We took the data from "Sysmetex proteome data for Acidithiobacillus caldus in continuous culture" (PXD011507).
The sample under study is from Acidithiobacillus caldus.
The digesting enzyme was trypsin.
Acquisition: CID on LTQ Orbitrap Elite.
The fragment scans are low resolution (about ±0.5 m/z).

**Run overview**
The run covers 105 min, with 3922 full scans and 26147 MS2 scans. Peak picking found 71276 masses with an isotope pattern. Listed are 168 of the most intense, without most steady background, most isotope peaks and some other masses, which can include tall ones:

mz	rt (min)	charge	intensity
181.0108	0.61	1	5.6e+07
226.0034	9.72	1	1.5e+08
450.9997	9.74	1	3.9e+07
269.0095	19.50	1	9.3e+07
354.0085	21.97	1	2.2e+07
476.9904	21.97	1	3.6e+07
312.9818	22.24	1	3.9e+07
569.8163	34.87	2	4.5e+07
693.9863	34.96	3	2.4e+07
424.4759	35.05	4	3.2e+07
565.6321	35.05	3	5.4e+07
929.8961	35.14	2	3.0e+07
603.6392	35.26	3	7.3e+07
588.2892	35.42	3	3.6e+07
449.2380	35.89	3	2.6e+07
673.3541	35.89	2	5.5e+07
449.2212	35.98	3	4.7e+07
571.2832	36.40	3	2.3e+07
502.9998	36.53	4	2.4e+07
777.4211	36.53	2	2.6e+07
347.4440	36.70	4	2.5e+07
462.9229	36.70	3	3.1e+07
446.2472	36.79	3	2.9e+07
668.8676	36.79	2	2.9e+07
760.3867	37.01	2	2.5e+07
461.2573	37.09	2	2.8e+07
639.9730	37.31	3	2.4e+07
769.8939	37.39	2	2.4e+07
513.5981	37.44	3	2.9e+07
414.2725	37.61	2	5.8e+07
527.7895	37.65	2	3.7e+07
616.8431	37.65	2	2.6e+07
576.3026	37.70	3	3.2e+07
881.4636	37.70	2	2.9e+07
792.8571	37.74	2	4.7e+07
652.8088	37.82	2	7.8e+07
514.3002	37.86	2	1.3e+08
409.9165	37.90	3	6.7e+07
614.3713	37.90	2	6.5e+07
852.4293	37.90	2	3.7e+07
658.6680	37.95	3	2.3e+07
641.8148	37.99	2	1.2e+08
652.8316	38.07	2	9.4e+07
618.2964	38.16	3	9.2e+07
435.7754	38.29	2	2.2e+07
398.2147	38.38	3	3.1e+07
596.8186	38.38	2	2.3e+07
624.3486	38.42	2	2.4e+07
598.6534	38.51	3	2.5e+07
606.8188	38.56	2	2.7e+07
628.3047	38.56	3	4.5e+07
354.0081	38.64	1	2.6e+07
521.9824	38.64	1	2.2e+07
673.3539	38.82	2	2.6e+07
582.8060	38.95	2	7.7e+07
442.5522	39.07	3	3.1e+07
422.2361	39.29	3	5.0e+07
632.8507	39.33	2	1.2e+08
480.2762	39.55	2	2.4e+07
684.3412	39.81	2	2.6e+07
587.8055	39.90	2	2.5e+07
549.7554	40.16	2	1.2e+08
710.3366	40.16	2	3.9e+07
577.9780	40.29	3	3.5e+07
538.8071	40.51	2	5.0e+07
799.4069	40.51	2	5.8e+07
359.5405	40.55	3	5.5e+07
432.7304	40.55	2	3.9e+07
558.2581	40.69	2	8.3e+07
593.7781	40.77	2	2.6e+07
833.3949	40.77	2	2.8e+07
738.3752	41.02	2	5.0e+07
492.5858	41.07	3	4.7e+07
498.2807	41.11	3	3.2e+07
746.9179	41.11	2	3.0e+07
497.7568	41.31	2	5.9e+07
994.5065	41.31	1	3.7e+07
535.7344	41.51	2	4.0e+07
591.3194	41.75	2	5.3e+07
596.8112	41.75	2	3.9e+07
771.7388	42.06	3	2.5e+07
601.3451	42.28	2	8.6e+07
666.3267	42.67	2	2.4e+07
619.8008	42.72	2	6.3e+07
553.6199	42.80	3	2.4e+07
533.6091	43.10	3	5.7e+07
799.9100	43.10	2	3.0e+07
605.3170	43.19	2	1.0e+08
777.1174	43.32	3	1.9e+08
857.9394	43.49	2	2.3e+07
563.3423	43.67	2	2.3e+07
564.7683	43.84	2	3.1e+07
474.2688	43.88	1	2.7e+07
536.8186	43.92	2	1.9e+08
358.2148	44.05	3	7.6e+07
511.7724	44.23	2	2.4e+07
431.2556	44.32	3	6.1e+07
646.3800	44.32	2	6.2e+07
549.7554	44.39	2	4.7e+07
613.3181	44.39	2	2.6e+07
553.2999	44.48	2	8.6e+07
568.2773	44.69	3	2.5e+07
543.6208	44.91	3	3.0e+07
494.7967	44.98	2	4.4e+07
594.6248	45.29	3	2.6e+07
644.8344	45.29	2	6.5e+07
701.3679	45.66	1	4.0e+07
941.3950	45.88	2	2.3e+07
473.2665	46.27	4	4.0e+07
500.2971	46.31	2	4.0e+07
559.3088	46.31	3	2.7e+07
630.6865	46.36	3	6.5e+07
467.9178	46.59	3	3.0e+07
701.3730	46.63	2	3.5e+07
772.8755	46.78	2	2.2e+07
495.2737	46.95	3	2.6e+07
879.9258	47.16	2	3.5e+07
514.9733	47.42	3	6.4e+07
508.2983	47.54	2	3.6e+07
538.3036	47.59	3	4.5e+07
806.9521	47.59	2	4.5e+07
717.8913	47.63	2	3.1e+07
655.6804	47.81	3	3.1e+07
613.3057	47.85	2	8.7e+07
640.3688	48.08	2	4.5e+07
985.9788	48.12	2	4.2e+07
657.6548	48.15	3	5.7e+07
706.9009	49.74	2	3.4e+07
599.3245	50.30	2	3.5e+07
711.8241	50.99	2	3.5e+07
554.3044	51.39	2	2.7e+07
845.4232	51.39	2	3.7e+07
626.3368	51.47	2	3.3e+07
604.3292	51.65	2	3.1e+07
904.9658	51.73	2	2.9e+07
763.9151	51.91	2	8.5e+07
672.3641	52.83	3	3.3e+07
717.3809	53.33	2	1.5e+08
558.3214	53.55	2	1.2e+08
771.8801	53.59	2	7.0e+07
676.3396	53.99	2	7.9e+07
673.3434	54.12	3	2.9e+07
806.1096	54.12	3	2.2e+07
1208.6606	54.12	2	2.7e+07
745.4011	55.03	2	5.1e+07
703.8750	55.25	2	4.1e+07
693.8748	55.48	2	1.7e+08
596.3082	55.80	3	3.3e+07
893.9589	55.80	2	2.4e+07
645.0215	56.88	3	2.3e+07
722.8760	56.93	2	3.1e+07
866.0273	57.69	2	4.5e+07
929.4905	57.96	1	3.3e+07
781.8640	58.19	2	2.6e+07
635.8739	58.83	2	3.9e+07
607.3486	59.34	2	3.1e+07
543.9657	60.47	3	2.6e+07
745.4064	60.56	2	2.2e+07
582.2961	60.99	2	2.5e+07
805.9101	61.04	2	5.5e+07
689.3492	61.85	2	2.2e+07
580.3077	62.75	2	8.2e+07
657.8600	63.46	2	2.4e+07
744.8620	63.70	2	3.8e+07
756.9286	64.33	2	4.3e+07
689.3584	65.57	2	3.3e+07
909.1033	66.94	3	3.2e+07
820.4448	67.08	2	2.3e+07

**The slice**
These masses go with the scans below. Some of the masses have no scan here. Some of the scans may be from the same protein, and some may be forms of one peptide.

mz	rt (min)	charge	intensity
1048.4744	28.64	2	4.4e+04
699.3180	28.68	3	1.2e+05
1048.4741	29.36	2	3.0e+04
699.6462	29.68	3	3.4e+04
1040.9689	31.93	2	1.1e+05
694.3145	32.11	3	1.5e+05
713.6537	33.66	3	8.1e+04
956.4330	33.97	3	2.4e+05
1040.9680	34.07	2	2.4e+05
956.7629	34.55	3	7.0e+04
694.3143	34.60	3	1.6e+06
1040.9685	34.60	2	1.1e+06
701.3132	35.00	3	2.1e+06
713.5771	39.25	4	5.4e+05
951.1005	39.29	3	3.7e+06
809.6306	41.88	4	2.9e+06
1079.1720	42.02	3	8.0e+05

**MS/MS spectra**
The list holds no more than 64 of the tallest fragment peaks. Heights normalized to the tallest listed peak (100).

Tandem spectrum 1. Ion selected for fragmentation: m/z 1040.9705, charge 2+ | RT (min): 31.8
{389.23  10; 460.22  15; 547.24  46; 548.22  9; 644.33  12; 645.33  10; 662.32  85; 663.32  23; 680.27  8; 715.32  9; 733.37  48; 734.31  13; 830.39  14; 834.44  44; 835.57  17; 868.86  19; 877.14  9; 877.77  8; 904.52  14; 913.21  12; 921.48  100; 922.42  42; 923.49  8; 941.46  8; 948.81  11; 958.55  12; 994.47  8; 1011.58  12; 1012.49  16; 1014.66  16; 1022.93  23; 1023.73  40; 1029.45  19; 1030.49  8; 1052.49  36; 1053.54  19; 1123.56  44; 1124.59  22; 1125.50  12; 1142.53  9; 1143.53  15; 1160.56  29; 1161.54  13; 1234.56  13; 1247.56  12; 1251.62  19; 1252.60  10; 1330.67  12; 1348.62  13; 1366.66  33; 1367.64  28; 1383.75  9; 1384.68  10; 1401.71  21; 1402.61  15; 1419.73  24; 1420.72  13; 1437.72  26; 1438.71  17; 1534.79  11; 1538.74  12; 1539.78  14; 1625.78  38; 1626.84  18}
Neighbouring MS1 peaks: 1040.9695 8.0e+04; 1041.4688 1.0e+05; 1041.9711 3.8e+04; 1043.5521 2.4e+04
Possible peptides:
* ANAAQSTADQAMSTAN[Deamidated]SANQK, probability 90%
* ANAAQSTADQAMSTANSAN[Deamidated]QK, probability 5%
Localization is not certain.
From: Lipoprotein (BAE27_07900, A0A1E7YZ59)
Ion assignments (top candidate): y3 389.23, y4 460.22, y5 547.24, y5+i 548.22, b7 644.33, y6 662.32, y6+i 663.32, b8 715.32, y7 733.37, y7+i 734.31, b9 830.39, y8 834.44, y8+i 835.57, y18²⁺ 913.21, y9 921.48, y9+i 922.42, b10-NH3 941.46, b10 958.55, b11-H2O 1011.58, b11-NH3 1012.49, b11 1029.45, b11+i 1030.49, y10 1052.49, y10+i 1053.54, y11 1123.56, y11+i 1124.59, b12-H2O 1142.53, b12-NH3 1143.53, b12 1160.56, b12+i 1161.54, y12-NH3 1234.56, b13 1247.56, y12 1251.62, y12+i 1252.60, b14-H2O 1330.67, b14 1348.62, y13 1366.66, y13+i 1367.64, b15-H2O 1401.71, b15 1419.73, b15+i 1420.72, y14 1437.72, y14+i 1438.71, b16 1534.79, y15 1538.74, y15+i 1539.78, y16 1625.78, y16+i 1626.84

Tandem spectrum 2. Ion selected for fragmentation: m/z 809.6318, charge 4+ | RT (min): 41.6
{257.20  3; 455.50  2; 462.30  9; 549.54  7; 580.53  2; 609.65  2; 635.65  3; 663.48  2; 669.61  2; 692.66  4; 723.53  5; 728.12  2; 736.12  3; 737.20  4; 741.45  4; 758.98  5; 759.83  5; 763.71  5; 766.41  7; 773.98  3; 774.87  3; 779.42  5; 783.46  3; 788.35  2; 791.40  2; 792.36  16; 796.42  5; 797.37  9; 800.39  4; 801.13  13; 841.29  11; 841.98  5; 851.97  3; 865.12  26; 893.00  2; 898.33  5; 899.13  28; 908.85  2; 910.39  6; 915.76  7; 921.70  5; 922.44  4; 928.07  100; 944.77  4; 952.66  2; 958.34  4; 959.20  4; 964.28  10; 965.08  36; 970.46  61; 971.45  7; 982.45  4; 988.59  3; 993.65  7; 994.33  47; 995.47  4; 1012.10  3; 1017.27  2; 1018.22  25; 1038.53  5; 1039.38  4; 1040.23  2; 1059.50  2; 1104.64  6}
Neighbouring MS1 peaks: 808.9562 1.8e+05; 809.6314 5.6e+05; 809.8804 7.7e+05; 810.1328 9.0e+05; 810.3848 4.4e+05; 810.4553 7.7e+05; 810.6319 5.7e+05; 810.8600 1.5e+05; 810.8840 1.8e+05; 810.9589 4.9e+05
Possible peptides:
* ANAAQSTADQAMSTANSANQKAEEANEKVER, probability 90%
From: Lipoprotein (BAE27_07900, A0A1E7YZ59)
Ion assignments: b3 257.20, y23³⁺ 841.29, y15²⁺ 851.97, y24³⁺ 865.12, y27-H2O³⁺ 964.28, y27³⁺ 970.46, y19²⁺ 1038.53

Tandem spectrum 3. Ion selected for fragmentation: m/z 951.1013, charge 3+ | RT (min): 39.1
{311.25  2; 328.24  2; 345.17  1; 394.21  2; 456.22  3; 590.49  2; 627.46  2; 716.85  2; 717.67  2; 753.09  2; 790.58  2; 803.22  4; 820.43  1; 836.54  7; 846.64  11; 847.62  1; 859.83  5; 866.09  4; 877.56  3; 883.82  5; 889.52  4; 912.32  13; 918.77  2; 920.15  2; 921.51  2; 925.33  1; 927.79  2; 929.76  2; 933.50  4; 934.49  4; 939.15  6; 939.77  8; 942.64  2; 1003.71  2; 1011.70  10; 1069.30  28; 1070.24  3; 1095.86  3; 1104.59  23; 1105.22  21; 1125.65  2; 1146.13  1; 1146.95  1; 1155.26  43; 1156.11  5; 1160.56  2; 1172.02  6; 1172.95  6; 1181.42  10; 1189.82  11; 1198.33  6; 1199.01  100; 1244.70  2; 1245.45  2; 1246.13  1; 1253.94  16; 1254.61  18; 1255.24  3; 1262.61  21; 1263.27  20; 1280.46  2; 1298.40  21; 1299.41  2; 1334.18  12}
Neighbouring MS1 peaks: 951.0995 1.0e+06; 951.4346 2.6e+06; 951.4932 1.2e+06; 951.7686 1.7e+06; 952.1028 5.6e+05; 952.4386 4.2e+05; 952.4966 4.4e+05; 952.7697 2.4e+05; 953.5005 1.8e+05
Possible peptides:
* ANAAQSTADQAMSTANSANQKAEEANEK, probability 99%
From: Lipoprotein (BAE27_07900, A0A1E7YZ59)
Ion assignments: b4 328.24, b5 456.22, y13²⁺ 716.85, y15²⁺ 803.22, y16²⁺ or b18²⁺ 846.64, y26³⁺ 889.52, y17²⁺ 912.32, y19²⁺ 1011.70, y20²⁺ 1069.30, y21²⁺ 1104.59, y22²⁺ 1155.26, y23-H2O²⁺ 1189.82, y23²⁺ 1199.01, y24-H2O²⁺ or y24-NH3²⁺ 1253.94, y24²⁺ 1262.61, y25²⁺ 1298.40

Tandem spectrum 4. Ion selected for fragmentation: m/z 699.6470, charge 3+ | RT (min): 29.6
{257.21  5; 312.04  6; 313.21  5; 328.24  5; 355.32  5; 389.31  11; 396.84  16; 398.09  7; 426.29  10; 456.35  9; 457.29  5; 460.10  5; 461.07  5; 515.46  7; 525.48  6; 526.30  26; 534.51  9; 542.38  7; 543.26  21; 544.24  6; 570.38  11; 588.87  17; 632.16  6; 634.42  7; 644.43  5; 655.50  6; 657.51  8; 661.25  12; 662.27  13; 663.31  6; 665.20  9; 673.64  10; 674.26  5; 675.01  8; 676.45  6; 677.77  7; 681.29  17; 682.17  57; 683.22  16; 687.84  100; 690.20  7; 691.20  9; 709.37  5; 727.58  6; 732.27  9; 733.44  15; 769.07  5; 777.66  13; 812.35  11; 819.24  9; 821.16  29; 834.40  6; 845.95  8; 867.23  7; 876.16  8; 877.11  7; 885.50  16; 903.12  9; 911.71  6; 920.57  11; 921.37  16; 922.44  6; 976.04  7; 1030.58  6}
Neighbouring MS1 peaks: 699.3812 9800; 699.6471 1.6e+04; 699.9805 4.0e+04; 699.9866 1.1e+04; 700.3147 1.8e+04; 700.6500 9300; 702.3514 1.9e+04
Compared with scan 1, the neutral mass is about 15.99 Da heavier. Recurring here: that scan's y3, y6, y7, y8 and y9.
Possible peptides:
* ANAAQSTADQAM[Oxidation]STAN[Deamidated]SANQK, probability 85%
* ANAAQSTADQAM[Oxidation]STANSAN[Deamidated]QK, probability 5%
Localization is not certain.
From: Lipoprotein (BAE27_07900, A0A1E7YZ59)
Ion assignments (top candidate): b4 328.24, y3 389.31, b5 456.35, b6 543.26, b6+i 544.24, y11²⁺ 570.38, b12²⁺ 588.87, y12²⁺ 634.42, y6 662.27, y6+i 663.31, y14²⁺ 727.58, y7 733.44, y15²⁺ 777.66, b9-H2O or y16-H2O²⁺ 812.35, b17²⁺ 819.24, y16²⁺ 821.16, y8 834.40, y17²⁺ 885.50, b19-H2O²⁺ 903.12, y9 921.37, y9+i 922.44, b20²⁺ 976.04

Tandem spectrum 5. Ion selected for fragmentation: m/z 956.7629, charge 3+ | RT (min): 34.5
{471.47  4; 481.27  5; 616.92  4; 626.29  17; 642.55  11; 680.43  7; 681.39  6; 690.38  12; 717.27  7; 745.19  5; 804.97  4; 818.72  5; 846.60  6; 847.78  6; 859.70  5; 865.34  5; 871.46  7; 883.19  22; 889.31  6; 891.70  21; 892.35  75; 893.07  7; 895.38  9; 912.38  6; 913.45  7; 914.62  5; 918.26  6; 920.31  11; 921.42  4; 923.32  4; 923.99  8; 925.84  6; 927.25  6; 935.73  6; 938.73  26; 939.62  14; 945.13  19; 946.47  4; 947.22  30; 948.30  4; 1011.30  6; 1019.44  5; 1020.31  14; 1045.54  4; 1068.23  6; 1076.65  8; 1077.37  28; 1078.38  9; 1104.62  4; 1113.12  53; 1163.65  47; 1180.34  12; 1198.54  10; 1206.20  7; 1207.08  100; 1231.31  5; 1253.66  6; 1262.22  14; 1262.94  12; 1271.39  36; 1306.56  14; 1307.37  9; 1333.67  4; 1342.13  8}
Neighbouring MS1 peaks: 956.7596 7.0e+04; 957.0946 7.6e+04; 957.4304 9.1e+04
Possible peptides:
* ANAAQSTADQAM[Oxidation]STANSAN[Deamidated]QKAEEANEK, probability 35%
* ANAAQSTADQAM[Oxidation]STANSANQ[Deamidated]KAEEANEK, probability 25%
* ANAAQSTADQAM[Oxidation]STANSANQKAEEAN[Deamidated]EK, probability 15%
* ANAAQSTADQAM[Oxidation]STAN[Deamidated]SANQKAEEANEK, probability 10%
Localization is not certain.
From: Lipoprotein (BAE27_07900, A0A1E7YZ59)
Ion assignments (top candidate): b7-H2O 626.29, y26³⁺ 895.38, y17²⁺ 920.31, y19²⁺ 1020.31, y20²⁺ 1077.37, y21²⁺ 1113.12, y22²⁺ 1163.65, y23²⁺ 1207.08, y24-H2O²⁺ 1262.22, y24²⁺ 1271.39, y25²⁺ 1306.56, y26²⁺ 1342.13

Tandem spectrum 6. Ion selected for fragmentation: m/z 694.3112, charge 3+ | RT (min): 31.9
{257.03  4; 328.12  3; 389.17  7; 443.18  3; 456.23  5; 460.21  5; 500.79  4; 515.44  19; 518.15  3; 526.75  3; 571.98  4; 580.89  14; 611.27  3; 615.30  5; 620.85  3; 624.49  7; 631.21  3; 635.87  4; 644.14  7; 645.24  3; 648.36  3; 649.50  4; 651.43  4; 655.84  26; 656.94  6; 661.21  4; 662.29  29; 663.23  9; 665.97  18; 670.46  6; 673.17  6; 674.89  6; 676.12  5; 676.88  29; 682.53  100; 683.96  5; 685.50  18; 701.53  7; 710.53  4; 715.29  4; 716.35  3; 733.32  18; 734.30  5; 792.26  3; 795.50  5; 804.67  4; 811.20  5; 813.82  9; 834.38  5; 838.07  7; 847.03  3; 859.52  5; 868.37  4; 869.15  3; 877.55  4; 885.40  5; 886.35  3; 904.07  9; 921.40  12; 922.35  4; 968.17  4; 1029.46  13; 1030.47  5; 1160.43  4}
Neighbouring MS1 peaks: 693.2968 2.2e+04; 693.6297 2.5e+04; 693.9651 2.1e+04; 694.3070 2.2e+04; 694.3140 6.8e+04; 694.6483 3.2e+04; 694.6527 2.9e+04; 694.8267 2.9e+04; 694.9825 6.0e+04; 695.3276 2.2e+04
The same neutral mass as scan 1, in a different charge state and at about the same time. Recurring here: scan 1's b11, b12, y3, y4, y6, y7, y8 and y9.
Possible peptides:
* ANAAQSTADQAMSTAN[Deamidated]SANQK, probability 90%
From: Lipoprotein (BAE27_07900, A0A1E7YZ59)
Ion assignments: b3 257.03, b4 328.12, y3 389.17, y4-NH3 443.18, b5 456.23, y4 460.21, b11²⁺ 515.44, y10²⁺ 526.75, b12²⁺ 580.89, y6 662.29, y6+i 663.23, b14-H2O²⁺ 665.97, y13²⁺ 683.96, y7 733.32, y7+i 734.30, y16²⁺ 813.82, y8 834.38, y17²⁺ 877.55, b19²⁺ or y18-H2O²⁺ 904.07, y9 921.40, y9+i 922.35, b11 1029.46, b11+i 1030.47, b12 1160.43

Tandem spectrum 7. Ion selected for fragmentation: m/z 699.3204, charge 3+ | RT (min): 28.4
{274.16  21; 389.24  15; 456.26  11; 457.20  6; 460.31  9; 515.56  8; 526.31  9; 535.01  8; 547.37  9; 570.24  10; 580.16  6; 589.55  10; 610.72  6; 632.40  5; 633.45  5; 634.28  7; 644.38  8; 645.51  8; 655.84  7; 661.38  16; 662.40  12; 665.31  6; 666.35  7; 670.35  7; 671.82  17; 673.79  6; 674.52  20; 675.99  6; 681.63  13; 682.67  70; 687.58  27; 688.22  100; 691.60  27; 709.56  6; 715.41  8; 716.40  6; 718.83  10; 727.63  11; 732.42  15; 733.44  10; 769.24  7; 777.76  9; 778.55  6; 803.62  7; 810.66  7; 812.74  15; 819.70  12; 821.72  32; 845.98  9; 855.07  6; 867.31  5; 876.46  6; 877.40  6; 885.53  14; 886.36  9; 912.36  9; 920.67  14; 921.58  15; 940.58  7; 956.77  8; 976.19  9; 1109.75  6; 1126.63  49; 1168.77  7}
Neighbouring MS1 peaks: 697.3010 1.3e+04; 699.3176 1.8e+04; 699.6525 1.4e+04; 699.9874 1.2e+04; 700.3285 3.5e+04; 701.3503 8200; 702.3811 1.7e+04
Compared with scan 4, the neutral mass is about 0.98 Da lighter. Shared peaks include scan 4's b5, y3 and y15²⁺.
Possible peptides:
* ANAAQSTADQAM[Oxidation]STANSANQK, probability 99%
From: Lipoprotein (BAE27_07900, A0A1E7YZ59)
Ion assignments: y5²⁺ 274.16, y3 389.24, b5 456.26, y4 460.31, b6-NH3 526.31, y5 547.37, b13²⁺ 632.40, y6 661.38, b14-H2O²⁺ 673.79, b14²⁺ 682.67, y13²⁺ 691.60, y7 732.42, y15²⁺ 777.76, y18²⁺ 920.67

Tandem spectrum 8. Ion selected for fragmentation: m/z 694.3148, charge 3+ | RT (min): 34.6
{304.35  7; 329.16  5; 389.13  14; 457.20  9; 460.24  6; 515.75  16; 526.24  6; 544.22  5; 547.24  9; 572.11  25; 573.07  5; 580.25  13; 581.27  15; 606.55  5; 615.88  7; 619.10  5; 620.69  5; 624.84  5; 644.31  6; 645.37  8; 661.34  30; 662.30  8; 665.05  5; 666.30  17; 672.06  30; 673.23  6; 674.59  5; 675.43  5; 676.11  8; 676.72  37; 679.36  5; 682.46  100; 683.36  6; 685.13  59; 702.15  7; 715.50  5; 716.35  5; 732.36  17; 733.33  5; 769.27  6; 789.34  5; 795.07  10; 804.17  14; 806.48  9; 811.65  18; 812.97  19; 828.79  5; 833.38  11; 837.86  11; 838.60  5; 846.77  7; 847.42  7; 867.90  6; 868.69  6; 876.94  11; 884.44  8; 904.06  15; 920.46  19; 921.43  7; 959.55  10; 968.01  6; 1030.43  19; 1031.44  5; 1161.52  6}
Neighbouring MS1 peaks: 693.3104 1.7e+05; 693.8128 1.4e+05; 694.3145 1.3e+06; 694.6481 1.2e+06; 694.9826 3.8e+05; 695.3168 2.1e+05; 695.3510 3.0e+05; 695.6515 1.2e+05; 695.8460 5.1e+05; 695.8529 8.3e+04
Same neutral mass as scan 1, at another charge, but 3 min later. A modification may sit on another residue here, which would move the fragments between the two sites. The peaks in common include that scan's y3, y4 and y5.
Possible peptides:
* AN[Deamidated]AAQSTADQAMSTANSANQK, probability 90%
* ANAAQ[Deamidated]STADQAMSTANSANQK, probability 5%
Localization is not certain.
From: Lipoprotein (BAE27_07900, A0A1E7YZ59)
Ion assignments (top candidate): b4 329.16, y3 389.13, b5 457.20, y4 460.24, b11²⁺ 515.75, b6 544.22, y5 547.24, b12²⁺ 581.27, b13²⁺ 624.84, y6-NH3 644.31, b7 645.37, y6 661.34, y6+i 662.30, b14-H2O²⁺ 666.30, y7 732.36, y7+i 733.33, y15²⁺ 769.27, b17²⁺ 811.65, y16²⁺ 812.97, y8 833.38, b18-H2O²⁺ 837.86, y17²⁺ 876.94, b19²⁺ 904.06, y9 920.46, y9+i 921.43, b20²⁺ 968.01, b11 1030.43, b11+i 1031.44, b12 1161.52

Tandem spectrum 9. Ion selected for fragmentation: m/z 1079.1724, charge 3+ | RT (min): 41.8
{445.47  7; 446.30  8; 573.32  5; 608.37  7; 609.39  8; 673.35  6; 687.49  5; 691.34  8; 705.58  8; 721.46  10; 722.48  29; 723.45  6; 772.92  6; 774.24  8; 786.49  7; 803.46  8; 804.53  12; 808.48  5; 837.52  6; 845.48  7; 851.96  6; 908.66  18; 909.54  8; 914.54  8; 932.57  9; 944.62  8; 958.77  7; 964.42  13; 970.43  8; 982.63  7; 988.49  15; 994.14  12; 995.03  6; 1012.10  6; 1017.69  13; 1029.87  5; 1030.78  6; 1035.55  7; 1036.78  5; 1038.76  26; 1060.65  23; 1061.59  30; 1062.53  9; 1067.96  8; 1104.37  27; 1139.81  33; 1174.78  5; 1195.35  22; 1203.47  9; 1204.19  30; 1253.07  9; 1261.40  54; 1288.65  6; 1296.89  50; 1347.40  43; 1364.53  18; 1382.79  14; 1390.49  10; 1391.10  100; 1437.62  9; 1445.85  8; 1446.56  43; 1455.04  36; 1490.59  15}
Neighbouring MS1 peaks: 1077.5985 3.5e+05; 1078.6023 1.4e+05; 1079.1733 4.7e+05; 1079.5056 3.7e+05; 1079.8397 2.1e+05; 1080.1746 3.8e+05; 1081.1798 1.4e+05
Against scan 3, the neutral mass is about 384.21 Da heavier. Shifted by that mass, divided by the ion's charge: that scan's y17²⁺ to 1104.37 (y20²⁺ here), y19²⁺ to 1203.47 (y22²⁺ here), y20²⁺ to 1261.40 (y23²⁺ here), y21²⁺ to 1296.89 (y24²⁺ here), y22²⁺ to 1347.40 (y25²⁺ here).
Possible peptides:
* ANAAQSTADQAMSTANSANQKAEEANEKVER, probability 99%
From: Lipoprotein (BAE27_07900, A0A1E7YZ59)
Ion assignments: y13²⁺ 772.92, y6 774.24, y14²⁺ 808.48, b18-H2O²⁺ 837.52, y7 845.48, y15²⁺ 851.96, y17²⁺ 944.62, y28³⁺ 994.14, y29³⁺ 1017.69, y19²⁺ 1038.76, y20²⁺ 1104.37, y21²⁺ 1139.81, y22²⁺ 1203.47, y23²⁺ 1261.40, b26²⁺ 1288.65, y24²⁺ 1296.89, y25²⁺ 1347.40, y26²⁺ 1391.10, y27-H2O²⁺ 1445.85, y27²⁺ 1455.04, y28²⁺ 1490.59

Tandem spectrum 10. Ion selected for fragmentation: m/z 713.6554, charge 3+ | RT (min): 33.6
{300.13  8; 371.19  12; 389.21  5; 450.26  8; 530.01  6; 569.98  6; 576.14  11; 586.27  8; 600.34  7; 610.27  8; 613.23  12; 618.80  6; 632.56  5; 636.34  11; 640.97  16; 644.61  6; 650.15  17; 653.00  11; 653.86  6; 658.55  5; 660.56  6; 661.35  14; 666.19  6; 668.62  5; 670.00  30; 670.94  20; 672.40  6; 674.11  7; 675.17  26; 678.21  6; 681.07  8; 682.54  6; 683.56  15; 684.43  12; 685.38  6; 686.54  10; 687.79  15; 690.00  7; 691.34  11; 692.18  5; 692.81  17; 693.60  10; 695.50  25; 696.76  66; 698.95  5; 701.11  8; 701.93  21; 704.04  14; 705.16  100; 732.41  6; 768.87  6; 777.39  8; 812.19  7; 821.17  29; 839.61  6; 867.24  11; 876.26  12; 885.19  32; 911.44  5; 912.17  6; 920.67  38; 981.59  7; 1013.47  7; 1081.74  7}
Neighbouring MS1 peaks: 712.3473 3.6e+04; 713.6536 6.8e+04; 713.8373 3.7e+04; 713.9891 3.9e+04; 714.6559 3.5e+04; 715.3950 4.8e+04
Relative to scan 7, the neutral mass is about 43.01 Da heavier. The peaks in common include scan 7's y3, y6, y7, y13²⁺ and y15²⁺.
Possible peptides:
* [Carbamyl]-ANAAQSTADQAM[Oxidation]STANSANQK, probability 80%
From: Lipoprotein (BAE27_07900, A0A1E7YZ59), if the peptide is right
Ion assignments: b3 300.13, b4 371.19, y3 389.21, y11²⁺ 569.98, b6 586.27, y6 661.35, y13²⁺ 691.34, b14-H2O²⁺ 695.50, y7 732.41, y15²⁺ 777.39, y16²⁺ 821.17, b18-H2O²⁺ 867.24, b18²⁺ or y17-H2O²⁺ 876.26, y17²⁺ 885.19, y9 or y18²⁺ 920.67

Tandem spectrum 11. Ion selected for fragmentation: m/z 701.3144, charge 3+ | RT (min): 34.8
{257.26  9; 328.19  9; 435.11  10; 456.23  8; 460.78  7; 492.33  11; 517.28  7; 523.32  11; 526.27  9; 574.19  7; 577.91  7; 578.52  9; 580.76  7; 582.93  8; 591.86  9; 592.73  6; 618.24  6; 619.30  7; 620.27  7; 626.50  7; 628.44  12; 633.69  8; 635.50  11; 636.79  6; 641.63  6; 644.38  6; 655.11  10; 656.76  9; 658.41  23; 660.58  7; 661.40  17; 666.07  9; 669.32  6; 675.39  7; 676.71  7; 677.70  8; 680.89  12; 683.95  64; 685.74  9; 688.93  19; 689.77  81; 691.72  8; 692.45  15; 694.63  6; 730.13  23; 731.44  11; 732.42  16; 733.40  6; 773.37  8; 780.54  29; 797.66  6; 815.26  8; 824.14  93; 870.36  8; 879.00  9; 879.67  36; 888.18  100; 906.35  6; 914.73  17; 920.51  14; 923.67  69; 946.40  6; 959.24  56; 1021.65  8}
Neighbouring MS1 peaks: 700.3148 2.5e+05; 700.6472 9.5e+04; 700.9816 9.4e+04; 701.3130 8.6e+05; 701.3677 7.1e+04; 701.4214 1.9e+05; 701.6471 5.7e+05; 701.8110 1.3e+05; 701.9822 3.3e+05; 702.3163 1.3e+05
Compared with scan 7, the neutral mass is about 5.98 Da heavier. Shared peaks include scan 7's b5, y6 and y7. Moved by the same mass, divided by the ion's charge: that scan's b13²⁺ to 635.50, y13²⁺ to 694.63, y15²⁺ to 780.54, y18²⁺ to 923.67.
Possible peptides:
* ANAAQSTADQAMSTANSANQK with a sodium ion in place of a proton (+21.982 Da) (unlocalised), probability 90%
From: Lipoprotein (BAE27_07900, A0A1E7YZ59)
Ion assignments: b3 or y2-H2O 257.26, b4 328.19, b5 456.23, y9²⁺ 460.78, b12-H2O²⁺ 582.93, b12²⁺ 591.86, b13²⁺ 635.50, y6 661.40, y13²⁺ 694.63, y14²⁺ 730.13, y7 732.42, y7+i 733.40, y15²⁺ 780.54, y16²⁺ 824.14, y17-H2O²⁺ 879.00, y17²⁺ 888.18, b19²⁺ or y18-H2O²⁺ 914.73, y9 920.51, y18²⁺ 923.67, y19²⁺ 959.24

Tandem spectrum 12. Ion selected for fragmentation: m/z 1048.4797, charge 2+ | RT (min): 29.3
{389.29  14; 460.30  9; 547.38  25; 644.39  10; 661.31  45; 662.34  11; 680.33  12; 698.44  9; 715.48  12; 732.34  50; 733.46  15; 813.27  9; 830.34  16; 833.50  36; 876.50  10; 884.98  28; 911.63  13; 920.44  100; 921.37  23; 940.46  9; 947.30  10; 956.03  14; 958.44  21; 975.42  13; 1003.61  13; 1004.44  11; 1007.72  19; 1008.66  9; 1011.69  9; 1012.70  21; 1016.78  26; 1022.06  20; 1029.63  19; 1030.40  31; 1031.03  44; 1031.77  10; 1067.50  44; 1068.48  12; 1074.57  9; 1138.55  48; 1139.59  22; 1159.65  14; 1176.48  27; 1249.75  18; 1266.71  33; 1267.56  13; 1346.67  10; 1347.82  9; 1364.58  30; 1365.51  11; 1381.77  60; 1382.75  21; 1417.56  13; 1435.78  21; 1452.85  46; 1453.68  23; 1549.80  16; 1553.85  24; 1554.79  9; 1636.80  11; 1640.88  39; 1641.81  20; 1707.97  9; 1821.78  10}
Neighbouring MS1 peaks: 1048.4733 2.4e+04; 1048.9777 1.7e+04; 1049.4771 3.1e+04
Same neutral mass as scan 7, at another charge. Shared peaks include scan 7's y3, y4, y5, y6 and y7.
Possible peptides:
* ANAAQSTADQAM[Oxidation]STANSANQK, probability 90%
From: Lipoprotein (BAE27_07900, A0A1E7YZ59)
Ion assignments: y3 389.29, y4 460.30, y5 547.38, b7 644.39, y6 661.31, y6+i 662.34, b8-NH3 698.44, b8 715.48, y7 732.34, y7+i 733.46, b9-NH3 813.27, b9 830.34, y8 833.50, y17²⁺ 884.98, y9 920.44, y9+i 921.37, b10-H2O 940.46, y19²⁺ 956.03, b10 958.44, b11 1029.63, y10 1067.50, y10+i 1068.48, y11 1138.55, y11+i 1139.59, b12-NH3 1159.65, b12 1176.48, y12 1266.71, y12+i 1267.56, b14-H2O 1346.67, b14-H2O+i 1347.82, b14 1364.58, b14+i 1365.51, y13 1381.77, y13+i 1382.75, b15-H2O 1417.56, b15 1435.78, y14 1452.85, y14+i 1453.68, b16 1549.80, y15 1553.85, y15+i 1554.79, b17 1636.80, y16 1640.88, y16+i 1641.81, b18 1707.97, b19 1821.78

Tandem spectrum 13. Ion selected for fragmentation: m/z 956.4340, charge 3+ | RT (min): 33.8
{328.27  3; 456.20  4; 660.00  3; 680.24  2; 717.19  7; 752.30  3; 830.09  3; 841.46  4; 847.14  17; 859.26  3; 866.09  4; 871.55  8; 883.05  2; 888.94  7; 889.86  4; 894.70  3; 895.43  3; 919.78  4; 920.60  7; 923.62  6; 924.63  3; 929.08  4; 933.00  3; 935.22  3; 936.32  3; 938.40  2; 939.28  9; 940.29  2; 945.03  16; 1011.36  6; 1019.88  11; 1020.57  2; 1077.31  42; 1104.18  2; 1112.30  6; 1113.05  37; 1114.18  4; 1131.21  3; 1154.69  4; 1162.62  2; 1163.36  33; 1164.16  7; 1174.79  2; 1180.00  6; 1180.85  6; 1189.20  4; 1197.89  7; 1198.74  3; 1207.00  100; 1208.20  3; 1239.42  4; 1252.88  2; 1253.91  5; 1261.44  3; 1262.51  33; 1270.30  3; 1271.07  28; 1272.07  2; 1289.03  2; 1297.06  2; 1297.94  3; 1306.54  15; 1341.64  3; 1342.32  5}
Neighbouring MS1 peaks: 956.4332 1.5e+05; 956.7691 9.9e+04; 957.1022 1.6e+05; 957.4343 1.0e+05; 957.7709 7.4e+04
Against scan 3, the neutral mass is about 16.00 Da heavier. Shared peaks include scan 3's b4 and b5. Shifted by that mass, divided by the ion's charge: scan 3's y19²⁺ to 1019.88, y20²⁺ to 1077.31, y22²⁺ to 1163.36, y23²⁺ to 1207.00, y25²⁺ to 1306.54.
Possible peptides:
* ANAAQSTADQAM[Oxidation]STANSANQKAEEANEK, probability 99%
From: Lipoprotein (BAE27_07900, A0A1E7YZ59)
Ion assignments: b4 328.27, b5 456.20, y14²⁺ 752.30, y19²⁺ 1019.88, y20²⁺ 1077.31, y22²⁺ 1163.36, y23²⁺ 1207.00, y25²⁺ 1306.54, y26²⁺ 1341.64

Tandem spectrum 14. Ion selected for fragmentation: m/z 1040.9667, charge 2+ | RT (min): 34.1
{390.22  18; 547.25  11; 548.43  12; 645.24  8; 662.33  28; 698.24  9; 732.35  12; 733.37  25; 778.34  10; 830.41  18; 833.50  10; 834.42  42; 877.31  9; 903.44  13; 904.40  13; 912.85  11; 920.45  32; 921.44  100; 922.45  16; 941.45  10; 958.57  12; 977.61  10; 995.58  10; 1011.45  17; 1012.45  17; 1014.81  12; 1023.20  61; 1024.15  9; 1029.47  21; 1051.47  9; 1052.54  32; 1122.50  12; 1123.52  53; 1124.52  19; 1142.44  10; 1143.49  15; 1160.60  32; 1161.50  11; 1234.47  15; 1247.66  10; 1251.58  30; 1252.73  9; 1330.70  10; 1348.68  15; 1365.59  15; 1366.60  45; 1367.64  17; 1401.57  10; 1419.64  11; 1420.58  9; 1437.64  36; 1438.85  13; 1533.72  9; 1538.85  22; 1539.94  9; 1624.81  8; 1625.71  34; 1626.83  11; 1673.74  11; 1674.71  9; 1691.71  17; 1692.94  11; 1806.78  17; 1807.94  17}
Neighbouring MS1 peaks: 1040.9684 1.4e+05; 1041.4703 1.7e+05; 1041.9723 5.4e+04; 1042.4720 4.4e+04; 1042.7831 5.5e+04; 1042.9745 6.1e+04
The same neutral mass as scan 6, in a different charge state, but 2 min later. A modification may sit on another residue here, which would move the fragments between the two sites. The peaks in common include that scan's b11, b12, y6, y7, y8, y9 and y17²⁺.
Possible peptides:
* ANAAQSTADQAMSTANSAN[Deamidated]QK, probability 65%
* ANAAQSTADQAMSTANSANQ[Deamidated]K, probability 30%
Localization is not certain.
From: Lipoprotein (BAE27_07900, A0A1E7YZ59)
Ion assignments (top candidate): y3 390.22, y5 548.43, y6-NH3 645.24, y6 662.33, b8-NH3 698.24, y7 733.37, b9 830.41, y8 834.42, y17²⁺ 877.31, y9-H2O 903.44, y9-NH3 904.40, y18²⁺ 912.85, y9 921.44, y9+i 922.45, b10-NH3 941.45, b10 958.57, b11-H2O 1011.45, b11 1029.47, y10 1052.54, y11 1123.52, y11+i 1124.52, b12-H2O 1142.44, b12-NH3 1143.49, b12 1160.60, b12+i 1161.50, b13 1247.66, y12 1251.58, y12+i 1252.73, b14 1348.68, y13 1366.60, y13+i 1367.64, b15-H2O 1401.57, b15 1419.64, y14 1437.64, b16 1533.72, y16 1625.71, y16+i 1626.83, b18-H2O 1673.74, b18 1691.71, b19 1806.78, b19+i 1807.94

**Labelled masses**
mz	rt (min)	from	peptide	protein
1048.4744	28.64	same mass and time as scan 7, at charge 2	ANAAQSTADQAM[Oxidation]STANSANQK	Lipoprotein (A0A1E7YZ59)
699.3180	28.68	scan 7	ANAAQSTADQAM[Oxidation]STANSANQK	Lipoprotein (A0A1E7YZ59)
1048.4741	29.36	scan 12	ANAAQSTADQAM[Oxidation]STANSANQK	Lipoprotein (A0A1E7YZ59)
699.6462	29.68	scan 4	ANAAQSTADQAM[Oxidation]STAN[Deamidated]SANQK (site uncertain)	Lipoprotein (A0A1E7YZ59)
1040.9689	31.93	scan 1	ANAAQSTADQAMSTAN[Deamidated]SANQK (site uncertain)	Lipoprotein (A0A1E7YZ59)
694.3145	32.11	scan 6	ANAAQSTADQAMSTAN[Deamidated]SANQK	Lipoprotein (A0A1E7YZ59)
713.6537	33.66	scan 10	[Carbamyl]-ANAAQSTADQAM[Oxidation]STANSANQK (uncertain)	Lipoprotein (A0A1E7YZ59), if the peptide is right
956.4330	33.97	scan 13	ANAAQSTADQAM[Oxidation]STANSANQKAEEANEK	Lipoprotein (A0A1E7YZ59)
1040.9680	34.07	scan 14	ANAAQSTADQAMSTANSAN[Deamidated]QK (site uncertain)	Lipoprotein (A0A1E7YZ59)
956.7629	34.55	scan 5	ANAAQSTADQAM[Oxidation]STANSAN[Deamidated]QKAEEANEK (site uncertain)	Lipoprotein (A0A1E7YZ59)
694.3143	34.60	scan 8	AN[Deamidated]AAQSTADQAMSTANSANQK (site uncertain)	Lipoprotein (A0A1E7YZ59)
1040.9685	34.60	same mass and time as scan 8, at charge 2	AN[Deamidated]AAQSTADQAMSTANSANQK (site uncertain)	Lipoprotein (A0A1E7YZ59)
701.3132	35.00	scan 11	ANAAQSTADQAMSTANSANQK plus a sodium ion in place of a proton (+21.982 Da), site not determined	Lipoprotein (A0A1E7YZ59)
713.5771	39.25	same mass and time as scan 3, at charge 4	ANAAQSTADQAMSTANSANQKAEEANEK	Lipoprotein (A0A1E7YZ59)
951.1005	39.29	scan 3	ANAAQSTADQAMSTANSANQKAEEANEK	Lipoprotein (A0A1E7YZ59)
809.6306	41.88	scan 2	ANAAQSTADQAMSTANSANQKAEEANEKVER	Lipoprotein (A0A1E7YZ59)
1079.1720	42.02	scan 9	ANAAQSTADQAMSTANSANQKAEEANEKVER	Lipoprotein (A0A1E7YZ59)

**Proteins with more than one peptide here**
- Scans 1, 2, 3, 4, 5, 6, 7, 8, 9, 11, 12, 13 and 14: 3 peptides of Lipoprotein (BAE27_07900, A0A1E7YZ59). These scans cover residues 63-93 of its 101 residues. Scan 10 may belong here too.